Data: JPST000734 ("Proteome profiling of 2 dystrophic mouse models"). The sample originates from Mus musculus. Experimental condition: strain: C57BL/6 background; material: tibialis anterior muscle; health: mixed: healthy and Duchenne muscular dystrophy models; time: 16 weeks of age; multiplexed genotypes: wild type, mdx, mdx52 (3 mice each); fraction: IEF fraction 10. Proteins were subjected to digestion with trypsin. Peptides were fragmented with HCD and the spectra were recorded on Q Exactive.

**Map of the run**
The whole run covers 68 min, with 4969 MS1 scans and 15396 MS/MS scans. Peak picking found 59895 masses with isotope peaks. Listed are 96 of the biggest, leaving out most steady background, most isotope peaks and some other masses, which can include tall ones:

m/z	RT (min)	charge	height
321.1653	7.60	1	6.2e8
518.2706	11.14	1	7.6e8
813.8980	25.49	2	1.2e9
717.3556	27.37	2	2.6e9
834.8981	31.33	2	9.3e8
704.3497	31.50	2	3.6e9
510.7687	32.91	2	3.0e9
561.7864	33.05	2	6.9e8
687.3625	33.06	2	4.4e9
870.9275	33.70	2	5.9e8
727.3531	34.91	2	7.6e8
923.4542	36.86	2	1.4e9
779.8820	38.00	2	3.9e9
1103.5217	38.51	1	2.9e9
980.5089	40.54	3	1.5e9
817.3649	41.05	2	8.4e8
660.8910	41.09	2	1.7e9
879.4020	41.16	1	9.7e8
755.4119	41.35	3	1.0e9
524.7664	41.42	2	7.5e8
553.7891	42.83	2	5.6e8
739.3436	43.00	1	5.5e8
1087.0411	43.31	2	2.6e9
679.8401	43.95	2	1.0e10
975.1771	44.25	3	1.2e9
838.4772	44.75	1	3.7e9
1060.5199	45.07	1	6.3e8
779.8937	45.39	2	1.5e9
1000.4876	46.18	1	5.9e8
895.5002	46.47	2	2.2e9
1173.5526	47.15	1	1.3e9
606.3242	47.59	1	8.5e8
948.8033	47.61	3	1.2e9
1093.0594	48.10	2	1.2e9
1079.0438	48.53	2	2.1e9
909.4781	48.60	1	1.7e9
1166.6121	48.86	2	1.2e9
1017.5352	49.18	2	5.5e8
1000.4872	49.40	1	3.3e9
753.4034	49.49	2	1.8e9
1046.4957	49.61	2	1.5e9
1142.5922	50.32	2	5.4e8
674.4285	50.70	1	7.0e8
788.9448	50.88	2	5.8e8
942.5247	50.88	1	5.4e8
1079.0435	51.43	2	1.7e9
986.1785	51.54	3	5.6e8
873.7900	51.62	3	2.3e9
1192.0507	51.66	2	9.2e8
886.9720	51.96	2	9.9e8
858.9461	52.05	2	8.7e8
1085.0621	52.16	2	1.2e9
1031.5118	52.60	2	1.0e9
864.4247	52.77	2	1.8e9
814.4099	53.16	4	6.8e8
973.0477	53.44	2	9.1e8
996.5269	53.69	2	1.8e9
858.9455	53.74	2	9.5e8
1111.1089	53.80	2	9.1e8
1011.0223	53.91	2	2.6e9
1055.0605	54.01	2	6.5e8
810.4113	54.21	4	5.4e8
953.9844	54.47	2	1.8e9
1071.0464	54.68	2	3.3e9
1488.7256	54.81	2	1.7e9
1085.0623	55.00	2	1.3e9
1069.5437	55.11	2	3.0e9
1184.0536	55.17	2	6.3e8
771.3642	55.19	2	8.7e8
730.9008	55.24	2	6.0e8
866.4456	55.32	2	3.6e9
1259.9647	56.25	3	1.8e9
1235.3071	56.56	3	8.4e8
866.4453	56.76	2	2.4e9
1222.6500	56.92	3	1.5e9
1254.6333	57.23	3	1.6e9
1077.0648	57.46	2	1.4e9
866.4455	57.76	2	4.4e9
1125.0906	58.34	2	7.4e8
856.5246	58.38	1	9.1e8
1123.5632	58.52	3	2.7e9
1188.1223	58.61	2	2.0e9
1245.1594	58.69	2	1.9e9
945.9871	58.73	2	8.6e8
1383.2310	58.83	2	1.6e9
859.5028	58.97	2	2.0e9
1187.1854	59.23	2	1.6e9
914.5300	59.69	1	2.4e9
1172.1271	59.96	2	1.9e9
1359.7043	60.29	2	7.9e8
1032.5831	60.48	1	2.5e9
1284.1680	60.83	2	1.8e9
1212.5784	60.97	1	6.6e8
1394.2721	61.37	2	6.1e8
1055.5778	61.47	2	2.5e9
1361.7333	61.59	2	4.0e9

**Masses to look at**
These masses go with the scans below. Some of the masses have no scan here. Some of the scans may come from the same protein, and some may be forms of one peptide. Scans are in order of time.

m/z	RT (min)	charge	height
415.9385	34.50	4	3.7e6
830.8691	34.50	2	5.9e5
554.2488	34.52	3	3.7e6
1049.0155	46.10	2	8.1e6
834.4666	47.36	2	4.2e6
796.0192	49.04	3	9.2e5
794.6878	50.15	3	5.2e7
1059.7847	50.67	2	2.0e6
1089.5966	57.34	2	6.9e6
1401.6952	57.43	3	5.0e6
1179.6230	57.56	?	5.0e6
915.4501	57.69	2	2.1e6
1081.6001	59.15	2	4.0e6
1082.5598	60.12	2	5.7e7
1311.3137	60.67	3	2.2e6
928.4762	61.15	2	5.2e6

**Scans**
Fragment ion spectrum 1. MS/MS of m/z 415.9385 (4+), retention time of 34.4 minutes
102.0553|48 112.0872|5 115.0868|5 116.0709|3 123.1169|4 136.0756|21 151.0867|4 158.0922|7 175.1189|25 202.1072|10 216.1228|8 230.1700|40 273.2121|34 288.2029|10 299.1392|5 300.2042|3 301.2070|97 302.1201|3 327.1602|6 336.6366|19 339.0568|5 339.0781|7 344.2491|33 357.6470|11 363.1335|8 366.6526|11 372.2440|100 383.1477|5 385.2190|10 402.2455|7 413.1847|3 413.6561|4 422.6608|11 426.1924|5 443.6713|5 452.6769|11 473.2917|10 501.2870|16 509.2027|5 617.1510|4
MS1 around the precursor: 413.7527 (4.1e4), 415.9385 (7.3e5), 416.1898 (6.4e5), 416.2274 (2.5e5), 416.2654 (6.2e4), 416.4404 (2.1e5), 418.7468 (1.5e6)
Peak assignments: 175.1189 is y1 +R, 288.2029 is y2 +L, 402.2455 is y3 +N, 366.6526 is y5²⁺ +YE(+37.95), 301.2070 is b1 +(+229.16)-A, 372.2440 is b2 +A, 501.2870 is b3 +E, 158.0922 is y1-NH3, 385.2190 is y3-NH3, 357.6470 is y5-H2O²⁺, 273.2121 is a1, 344.2491 is a2, 473.2917 is a3, 102.0553 is immonium E, 112.0872 is immonium R-NH3, 136.0756 is immonium Y, 230.1700 is intact tag
Putative peptide: (+229.16)-AAEPDTDYENLR with a calcium ion in place of two protons (+37.947 Da); the site is not settled, high
Protein: Ryanodine receptor 1 (Ryr1, E9PZQ0)

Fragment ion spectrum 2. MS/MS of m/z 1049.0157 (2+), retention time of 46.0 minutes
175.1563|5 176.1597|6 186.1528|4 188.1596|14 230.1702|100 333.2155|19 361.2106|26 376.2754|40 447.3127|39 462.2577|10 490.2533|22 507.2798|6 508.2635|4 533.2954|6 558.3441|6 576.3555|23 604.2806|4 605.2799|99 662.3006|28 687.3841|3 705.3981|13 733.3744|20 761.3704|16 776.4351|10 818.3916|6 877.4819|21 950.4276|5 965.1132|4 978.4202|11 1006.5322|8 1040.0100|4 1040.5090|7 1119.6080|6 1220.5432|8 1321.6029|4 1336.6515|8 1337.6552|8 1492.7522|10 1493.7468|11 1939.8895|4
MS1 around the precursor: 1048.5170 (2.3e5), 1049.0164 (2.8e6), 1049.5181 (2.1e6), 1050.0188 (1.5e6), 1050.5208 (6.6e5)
Peak assignments: 376.2754 is y1 +K(+229.16), 447.3127 is y2 +A, 576.3555 is y3 +E, 705.3981 is y4 +E, 776.4351 is y5 +A, 877.4819 is y6 +T, 1006.5322 is y7 +E, 1119.6080 is y8 +L, 1336.6515 is y10 +GC(+57.02), 1492.7522 is y12 +GV, 361.2106 is b1 +(+229.16)-M, 490.2533 is b2 +E, 605.2799 is b3 +D, 662.3006 is b4 +G, 761.3704 is b5 +V, 818.3916 is b6 +G, 978.4202 is b7 +C(+57.02), 1220.5432 is b9 +LE, 1321.6029 is b10 +T, 558.3441 is y3-H2O, 687.3841 is y4-H2O, 333.2155 is a1, 462.2577 is a2, 733.3744 is a5, 950.4276 is a7, 1040.0100 is p-H2O²⁺, 1040.5090 is p-NH3²⁺, 230.1702 is intact tag, 1337.6552 is y10 isotope, 1493.7468 is y12 isotope
Putative peptide: (+229.16)-MEDGVGC(+57.02)LETAEEAK(+229.16), very high
Protein: Myosin-9 (Myh9, Q8VDD5)

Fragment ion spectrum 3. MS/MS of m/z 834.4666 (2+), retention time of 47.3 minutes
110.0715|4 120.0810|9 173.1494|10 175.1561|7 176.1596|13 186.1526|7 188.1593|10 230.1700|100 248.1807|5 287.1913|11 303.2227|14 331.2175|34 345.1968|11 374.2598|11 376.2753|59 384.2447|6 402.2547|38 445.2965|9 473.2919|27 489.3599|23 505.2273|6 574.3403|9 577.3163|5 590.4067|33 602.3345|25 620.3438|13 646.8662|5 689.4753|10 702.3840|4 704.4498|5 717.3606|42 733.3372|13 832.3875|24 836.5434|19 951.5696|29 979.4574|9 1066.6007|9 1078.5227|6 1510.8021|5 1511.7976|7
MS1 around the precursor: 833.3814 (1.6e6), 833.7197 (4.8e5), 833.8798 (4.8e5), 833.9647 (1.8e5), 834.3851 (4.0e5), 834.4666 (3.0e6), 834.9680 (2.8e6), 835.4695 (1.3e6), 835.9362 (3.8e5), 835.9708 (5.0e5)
Peak assignments: 376.2753 is y1 +K(+229.16), 489.3599 is y2 +L, 590.4067 is y3 +T, 689.4753 is y4 +V, 836.5434 is y5 +F, 951.5696 is y6 +D, 1066.6007 is y7 +N(+0.98), 331.2175 is b1 +(+229.16)-T, 402.2547 is b2 +A, 473.2919 is b3 +A, 602.3345 is b4 +E, 717.3606 is b5 +N(+0.98), 832.3875 is b6 +D, 979.4574 is b7 +F, 1078.5227 is b8 +V, 384.2447 is b2-H2O, 303.2227 is a1, 374.2598 is a2, 445.2965 is a3, 574.3403 is a4, 120.0810 is immonium F, 230.1700 is intact tag
Putative peptide: (+229.16)-TAAEN(+0.98)DFVTLK(+229.16), very high
Protein: Keratin, type II cytoskeletal 2 epidermal (KRT2, P35908, Homo sapiens) (or a close relative), a common contaminant

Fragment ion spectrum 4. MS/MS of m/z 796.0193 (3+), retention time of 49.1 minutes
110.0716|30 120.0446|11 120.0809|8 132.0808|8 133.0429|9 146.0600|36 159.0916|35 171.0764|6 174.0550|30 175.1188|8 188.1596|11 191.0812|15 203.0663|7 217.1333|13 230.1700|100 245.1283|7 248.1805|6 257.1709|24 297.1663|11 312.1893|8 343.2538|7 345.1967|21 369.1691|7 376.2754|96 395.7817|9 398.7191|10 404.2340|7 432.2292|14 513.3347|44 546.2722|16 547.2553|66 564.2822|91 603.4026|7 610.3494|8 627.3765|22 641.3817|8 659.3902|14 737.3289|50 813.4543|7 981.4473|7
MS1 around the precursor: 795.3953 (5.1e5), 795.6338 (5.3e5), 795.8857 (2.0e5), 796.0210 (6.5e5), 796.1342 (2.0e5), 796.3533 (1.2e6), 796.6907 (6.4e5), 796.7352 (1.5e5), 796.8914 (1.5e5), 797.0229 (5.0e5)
Peak assignments: 376.2754 is y1 +K(+229.16), 513.3347 is y2 +H, 257.1709 is y2²⁺, 627.3765 is y3 +N, 813.4543 is y4 +W, 345.1967 is b1 +(+229.16)-D, 432.2292 is b2 +S, 547.2553 is b3 +D, 737.3289 is b4 +W(+3.99), 981.4473 is b6 +PF, 610.3494 is y3-NH3, 398.7191 is y4-NH3²⁺, 404.2340 is a2, 203.0663 is internal SD, 217.1333 is internal PF-CO, 245.1283 is internal PF, 110.0716 is immonium H, 120.0809 is immonium F, 133.0429 is immonium C(cam), 159.0916 is immonium W, 230.1700 is intact tag
Putative peptide: (+229.16)-DSDW(+3.99)PFC(+57.02)SDDDWNHK(+229.16), high
Protein: Fibrinogen alpha chain (Fga, E9PV24)

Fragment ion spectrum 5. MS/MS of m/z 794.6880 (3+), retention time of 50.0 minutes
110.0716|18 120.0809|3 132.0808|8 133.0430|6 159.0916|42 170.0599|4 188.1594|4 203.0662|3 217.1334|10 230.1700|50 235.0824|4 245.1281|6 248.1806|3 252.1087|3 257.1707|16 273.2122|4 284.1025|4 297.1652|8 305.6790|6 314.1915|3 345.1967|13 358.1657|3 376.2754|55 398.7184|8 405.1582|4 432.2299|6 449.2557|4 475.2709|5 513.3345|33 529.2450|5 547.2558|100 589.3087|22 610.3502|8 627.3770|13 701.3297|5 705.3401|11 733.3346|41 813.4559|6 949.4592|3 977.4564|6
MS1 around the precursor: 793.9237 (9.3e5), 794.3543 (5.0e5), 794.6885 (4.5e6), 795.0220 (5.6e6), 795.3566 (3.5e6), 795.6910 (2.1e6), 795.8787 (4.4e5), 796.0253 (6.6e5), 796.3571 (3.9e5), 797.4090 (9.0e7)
Relative to scan 4, the neutral mass is about 3.99 Da lighter. The peaks in common include scan 4's b1, b2, b3, y1, y2, y2²⁺, y3 and y4. Shifted by that mass: scan 4's b4 to 733.3346, b6 to 977.4564.
Peak assignments: 376.2754 is y1 +K(+229.16), 513.3345 is y2 +H, 257.1707 is y2²⁺, 627.3770 is y3 +N, 314.1915 is y3²⁺, 813.4559 is y4 +W, 345.1967 is b1 +(+229.16)-D, 432.2299 is b2 +S, 547.2558 is b3 +D, 733.3346 is b4 +W, 977.4564 is b6 +PF, 610.3502 is y3-NH3, 305.6790 is y3-NH3²⁺, 398.7184 is y4-NH3²⁺, 529.2450 is b3-H2O, 705.3401 is a4, 949.4592 is a6, 203.0662 is internal SD, 217.1334 is internal PF-CO, 245.1281 is internal PF, 252.1087 is internal NH, 405.1582 is internal PFC(+57.02), 110.0716 is immonium H, 120.0809 is immonium F, 133.0430 is immonium C(cam), 159.0916 is immonium W, 230.1700 is intact tag
Putative peptide: (+229.16)-DSDWPFC(+57.02)SDDDWNHK(+229.16), very high
Protein: Fibrinogen alpha chain (Fga, E9PV24)

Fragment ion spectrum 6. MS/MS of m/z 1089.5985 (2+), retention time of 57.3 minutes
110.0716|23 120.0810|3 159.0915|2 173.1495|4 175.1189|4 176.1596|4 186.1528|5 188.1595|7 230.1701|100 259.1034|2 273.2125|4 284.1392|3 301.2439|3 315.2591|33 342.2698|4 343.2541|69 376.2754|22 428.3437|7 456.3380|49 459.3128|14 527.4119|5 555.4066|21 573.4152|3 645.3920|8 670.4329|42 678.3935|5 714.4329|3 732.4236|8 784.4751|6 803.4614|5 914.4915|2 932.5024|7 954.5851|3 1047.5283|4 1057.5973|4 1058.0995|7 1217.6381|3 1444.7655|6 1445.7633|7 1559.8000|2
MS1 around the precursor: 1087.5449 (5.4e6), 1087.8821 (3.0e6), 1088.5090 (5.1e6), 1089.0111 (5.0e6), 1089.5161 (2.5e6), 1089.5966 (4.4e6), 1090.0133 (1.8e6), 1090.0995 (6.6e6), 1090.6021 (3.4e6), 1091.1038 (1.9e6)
Peak assignments: 376.2754 is y1 +K(+229.16), 343.2541 is b1 +(+229.16)-I, 456.3380 is b2 +I, 555.4066 is b3 +V, 670.4329 is b4 +N(+0.98), 784.4751 is b5 +N, 954.5851 is b7 +LG, 459.3128 is y2-CH4SO, 645.3920 is y3-CH4SO, 732.4236 is y4-CH4SO, 803.4614 is y5-CH4SO, 932.5024 is y6-CH4SO, 1047.5283 is y7-CH4SO, 1217.6381 is y9-CH4SO, 1444.7655 is y11-CH4SO, 315.2591 is a1, 428.3437 is a2, 527.4119 is a3, 1057.5973 is p-CH4SO²⁺, 159.0915 is immonium W, 230.1701 is intact tag, 1058.0995 is p-CH4SO²⁺ isotope, 1445.7633 is y11-CH4SO isotope
Putative peptide: (+229.16)-IIVN(+0.98)NLGIDEASWM(+15.99)K(+229.16), moderate or (+229.16)-IIVN(+0.98)NLGIDEASW(+15.99)MK(+229.16), very low
Same sequence; the site is what is uncertain.
Protein: Ryanodine receptor 1 (Ryr1, E9PZQ0)

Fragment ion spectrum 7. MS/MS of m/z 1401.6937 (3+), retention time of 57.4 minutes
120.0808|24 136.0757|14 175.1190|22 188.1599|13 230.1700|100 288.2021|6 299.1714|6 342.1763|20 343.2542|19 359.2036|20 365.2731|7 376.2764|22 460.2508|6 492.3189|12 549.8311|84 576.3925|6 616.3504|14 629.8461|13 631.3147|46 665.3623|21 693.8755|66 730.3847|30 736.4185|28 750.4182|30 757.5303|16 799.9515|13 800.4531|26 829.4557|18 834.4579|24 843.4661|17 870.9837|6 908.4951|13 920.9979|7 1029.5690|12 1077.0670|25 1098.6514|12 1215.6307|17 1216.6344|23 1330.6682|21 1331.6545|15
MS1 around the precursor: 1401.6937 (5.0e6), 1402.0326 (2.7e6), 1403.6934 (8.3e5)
Peak assignments: no ion series assigned
Putative peptide: not identified

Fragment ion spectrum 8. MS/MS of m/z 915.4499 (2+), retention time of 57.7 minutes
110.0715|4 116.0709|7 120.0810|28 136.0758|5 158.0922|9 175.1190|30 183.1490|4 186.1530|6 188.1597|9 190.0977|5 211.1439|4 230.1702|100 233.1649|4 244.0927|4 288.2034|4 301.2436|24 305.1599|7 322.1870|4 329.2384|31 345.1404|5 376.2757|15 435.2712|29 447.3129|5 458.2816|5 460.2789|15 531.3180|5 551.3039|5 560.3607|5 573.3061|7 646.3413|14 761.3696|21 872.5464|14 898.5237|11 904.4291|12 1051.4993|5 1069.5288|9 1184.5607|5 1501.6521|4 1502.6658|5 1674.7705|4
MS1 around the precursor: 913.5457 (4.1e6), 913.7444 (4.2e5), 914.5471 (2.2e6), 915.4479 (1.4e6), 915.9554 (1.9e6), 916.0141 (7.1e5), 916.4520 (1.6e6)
Peak assignments: 175.1190 is y1 +R, 322.1870 is y2 +F, 435.2712 is y3 +L, 1069.5288 is y8, 1184.5607 is y9 +D, 1501.6521 is y12 +MAD, 329.2384 is b1 +(+229.16)-V, 460.2789 is b2 +M, 531.3180 is b3 +A, 646.3413 is b4 +D, 761.3696 is b5 +D, 904.4291 is b6 +E(+14.02), 1051.4993 is b7 +F, 158.0922 is y1-NH3, 305.1599 is y2-NH3, 301.2436 is a1, 244.0927 is internal QD, 345.1404 is internal TQD, 120.0810 is immonium F, 230.1702 is intact tag, 1502.6658 is y12 isotope
Putative peptide: (+229.16)-VMADDE(+14.02)FTQDLFR, high
Protein: Ryanodine receptor 1 (Ryr1, E9PZQ0)

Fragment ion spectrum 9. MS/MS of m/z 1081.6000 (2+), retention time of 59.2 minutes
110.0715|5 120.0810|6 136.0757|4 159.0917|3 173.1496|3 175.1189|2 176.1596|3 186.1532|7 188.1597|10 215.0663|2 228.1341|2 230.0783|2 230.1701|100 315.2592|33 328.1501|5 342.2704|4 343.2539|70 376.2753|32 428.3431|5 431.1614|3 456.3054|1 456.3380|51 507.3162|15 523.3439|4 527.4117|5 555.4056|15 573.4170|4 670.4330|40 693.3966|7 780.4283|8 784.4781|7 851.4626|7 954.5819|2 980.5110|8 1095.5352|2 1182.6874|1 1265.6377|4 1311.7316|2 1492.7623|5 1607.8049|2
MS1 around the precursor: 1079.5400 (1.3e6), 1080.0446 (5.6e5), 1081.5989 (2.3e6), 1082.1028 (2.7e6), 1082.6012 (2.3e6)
Peak assignments: 376.2753 is y1 +K(+229.16), 507.3162 is y2 +M, 693.3966 is y3 +W, 780.4283 is y4 +S, 851.4626 is y5 +A, 980.5110 is y6 +E, 1095.5352 is y7 +D, 1265.6377 is y9 +GI, 1492.7623 is y11 +NL, 1607.8049 is y12 +N(+0.98), 343.2539 is b1 +(+229.16)-I, 456.3380 is b2 +I, 555.4056 is b3 +V, 670.4330 is b4 +N(+0.98), 784.4781 is b5 +N, 954.5819 is b7 +LG, 1182.6874 is b9 +ID, 1311.7316 is b10 +E, 315.2592 is a1, 428.3431 is a2, 527.4117 is a3, 228.1341 is internal NL, 230.0783 is internal N(+0.98)N, 159.0917 is immonium W, 230.1701 is intact tag
Putative peptide: (+229.16)-IIVN(+0.98)NLGIDEASWMK(+229.16), very high
Protein: Ryanodine receptor 1 (Ryr1, E9PZQ0)

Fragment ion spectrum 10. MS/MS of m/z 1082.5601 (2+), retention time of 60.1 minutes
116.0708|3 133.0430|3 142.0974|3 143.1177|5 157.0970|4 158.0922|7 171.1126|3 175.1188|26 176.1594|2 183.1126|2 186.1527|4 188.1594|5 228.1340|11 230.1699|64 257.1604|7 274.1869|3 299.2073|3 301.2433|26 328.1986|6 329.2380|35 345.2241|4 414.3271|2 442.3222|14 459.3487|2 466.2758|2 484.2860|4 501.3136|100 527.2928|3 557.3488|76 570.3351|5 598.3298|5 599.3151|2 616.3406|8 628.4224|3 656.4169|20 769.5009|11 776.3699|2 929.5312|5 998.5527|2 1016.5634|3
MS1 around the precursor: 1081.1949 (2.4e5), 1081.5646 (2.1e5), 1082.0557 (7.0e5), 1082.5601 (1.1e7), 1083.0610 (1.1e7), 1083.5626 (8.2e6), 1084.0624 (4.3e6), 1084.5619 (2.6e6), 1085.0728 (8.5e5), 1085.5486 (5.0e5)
Peak assignments: 175.1188 is y1 +R, 274.1869 is y2 +V, 345.2241 is y3 +A, 501.3136 is y5 +GV, 616.3406 is y6 +N(+0.98), 776.3699 is y7 +C(+57.02), 329.2380 is b1 +(+229.16)-V, 442.3222 is b2 +L, 557.3488 is b3 +D, 656.4169 is b4 +V, 769.5009 is b5 +L, 929.5312 is b6 +C(+57.02), 1016.5634 is b7 +S, 158.0922 is y1-NH3, 257.1604 is y2-NH3, 328.1986 is y3-NH3, 484.2860 is y5-NH3, 599.3151 is y6-NH3, 998.5527 is b7-H2O, 301.2433 is a1, 414.3271 is a2, 628.4224 is a4, 143.1177 is internal VA-CO, 157.0970 is internal GV, 171.1126 is internal VA, 228.1340 is internal GVA, 133.0430 is immonium C(cam), 230.1699 is intact tag
Putative peptide: (+229.16)-VLDVLC(+57.02)SLC(+57.02)VC(+57.02)N(+0.98)GVAVR, very high
Protein: Ryanodine receptor 1 (Ryr1, E9PZQ0)

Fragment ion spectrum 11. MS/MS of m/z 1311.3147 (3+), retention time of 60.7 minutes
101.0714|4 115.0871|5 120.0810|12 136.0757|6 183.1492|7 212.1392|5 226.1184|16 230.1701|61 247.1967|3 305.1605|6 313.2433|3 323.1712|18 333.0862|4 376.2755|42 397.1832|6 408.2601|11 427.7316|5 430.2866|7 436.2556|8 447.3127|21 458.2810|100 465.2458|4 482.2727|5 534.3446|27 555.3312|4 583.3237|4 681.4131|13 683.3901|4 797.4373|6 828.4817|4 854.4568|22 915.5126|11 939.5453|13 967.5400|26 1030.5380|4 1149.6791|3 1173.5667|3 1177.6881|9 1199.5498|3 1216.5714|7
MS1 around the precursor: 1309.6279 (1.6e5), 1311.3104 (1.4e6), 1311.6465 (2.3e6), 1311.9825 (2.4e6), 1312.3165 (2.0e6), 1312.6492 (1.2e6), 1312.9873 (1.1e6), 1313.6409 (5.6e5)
Peak assignments: 376.2755 is y1 +K(+229.16), 447.3127 is y2 +A, 534.3446 is y3 +S, 681.4131 is y4 +F, 828.4817 is y5 +F, 915.5126 is y6 +S, 1030.5380 is y7 +D, 458.2810 is b1 +(+229.16)-K(+100.02), 555.3312 is b2 +P, 683.3901 is b3 +Q, 797.4373 is b4 +N, 854.4568 is b5 +G, 427.7316 is b5²⁺, 967.5400 is b6 +I, 1177.6881 is b8 +PL, 430.2866 is a1, 939.5453 is a6, 1149.6791 is a8, 226.1184 is internal PQ, 323.1712 is internal PPQ, 333.0862 is internal C(+57.02)GD, 397.1832 is internal PQNG, 436.2556 is internal LPPQ, 583.3237 is internal PPQIF, 101.0714 is immonium Q, 120.0810 is immonium F, 136.0757 is immonium Y, 230.1701 is intact tag
Putative peptide: (+229.16)-K(+100.02)PQNGIPLPPQIFNEEQYC(+57.02)GDFDSFFSAK(+229.16), high
Protein: SH3 domain-binding glutamic acid-rich protein (Sh3bgr, Q9WUZ7)

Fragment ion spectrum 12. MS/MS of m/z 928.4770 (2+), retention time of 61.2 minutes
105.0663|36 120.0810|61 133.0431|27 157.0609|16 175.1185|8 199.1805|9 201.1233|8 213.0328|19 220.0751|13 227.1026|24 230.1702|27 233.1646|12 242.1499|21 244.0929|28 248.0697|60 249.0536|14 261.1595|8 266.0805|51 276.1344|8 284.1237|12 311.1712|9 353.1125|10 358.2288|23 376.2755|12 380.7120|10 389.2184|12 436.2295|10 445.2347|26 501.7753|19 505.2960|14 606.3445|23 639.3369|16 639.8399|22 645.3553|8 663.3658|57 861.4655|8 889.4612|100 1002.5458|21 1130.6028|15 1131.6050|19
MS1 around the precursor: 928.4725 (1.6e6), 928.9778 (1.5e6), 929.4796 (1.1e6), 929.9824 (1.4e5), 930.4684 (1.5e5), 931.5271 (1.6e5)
Peak assignments: 266.0805 is y2 +C(+57.02)S, 353.1125 is y3 +S, 358.2288 is b1 +(+229.16)-Q, 505.2960 is b2 +F, 606.3445 is b3 +T, 663.3658 is b4 +G, 889.4612 is b6 +PE, 1002.5458 is b7 +I, 1130.6028 is b8 +Q, 248.0697 is y2-H2O, 645.3553 is b4-H2O, 861.4655 is a6, 201.1233 is internal LS, 227.1026 is internal PE, 233.1646 is internal FL-CO, 242.1499 is internal IQ, 261.1595 is internal FL, 276.1344 is internal QF, 284.1237 is internal GPE, 389.2184 is internal IQF, 120.0810 is immonium F, 133.0431 is immonium C(cam), 230.1702 is intact tag, 1131.6050 is b8 isotope
Putative peptide: (+229.16)-QFTGPEIQFLLSC(+57.02)S, very high
Protein: Ryanodine receptor 1 (Ryr1, E9PZQ0)

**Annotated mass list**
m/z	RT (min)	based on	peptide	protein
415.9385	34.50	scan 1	(+229.16)-AAEPDTDYENLR with a calcium ion in place of two protons (+37.947 Da) (unlocalised)	Ryr1
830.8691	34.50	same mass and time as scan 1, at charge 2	(+229.16)-AAEPDTDYENLR plus a calcium ion in place of two protons (+37.947 Da), site not determined	Ryr1
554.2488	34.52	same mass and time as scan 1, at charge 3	(+229.16)-AAEPDTDYENLR plus a calcium ion in place of two protons (+37.947 Da), site not determined	Ryr1
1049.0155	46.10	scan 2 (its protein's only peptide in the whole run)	(+229.16)-MEDGVGC(+57.02)LETAEEAK(+229.16)	Myh9 (rests on one peptide)
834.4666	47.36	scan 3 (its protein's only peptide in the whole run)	(+229.16)-TAAEN(+0.98)DFVTLK(+229.16)	KRT2 of Homo sapiens (or a close relative), a contaminant (rests on one peptide)
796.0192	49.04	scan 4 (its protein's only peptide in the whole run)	(+229.16)-DSDW(+3.99)PFC(+57.02)SDDDWNHK(+229.16)	Fga (rests on one peptide)
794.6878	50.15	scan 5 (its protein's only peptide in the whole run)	(+229.16)-DSDWPFC(+57.02)SDDDWNHK(+229.16)	Fga (rests on one peptide)
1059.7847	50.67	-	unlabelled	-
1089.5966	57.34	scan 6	(+229.16)-IIVN(+0.98)NLGIDEASWM(+15.99)K(+229.16) (site uncertain)	Ryr1
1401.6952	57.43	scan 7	unlabelled	-
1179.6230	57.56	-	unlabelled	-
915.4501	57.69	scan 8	(+229.16)-VMADDE(+14.02)FTQDLFR	Ryr1
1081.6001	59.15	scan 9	(+229.16)-IIVN(+0.98)NLGIDEASWMK(+229.16)	Ryr1
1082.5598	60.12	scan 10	(+229.16)-VLDVLC(+57.02)SLC(+57.02)VC(+57.02)N(+0.98)GVAVR	Ryr1
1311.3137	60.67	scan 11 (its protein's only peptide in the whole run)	(+229.16)-K(+100.02)PQNGIPLPPQIFNEEQYC(+57.02)GDFDSFFSAK(+229.16)	Sh3bgr (rests on one peptide)
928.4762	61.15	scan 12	(+229.16)-QFTGPEIQFLLSC(+57.02)S	Ryr1

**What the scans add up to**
- Scans 1, 6, 8, 9, 10 and 12: 5 peptides of Ryanodine receptor 1 (Ryr1, E9PZQ0). These scans cover residues 600-616, 1326-1337, 3323-3337, 3877-3889 and 4105-4118 of its 5035 residues.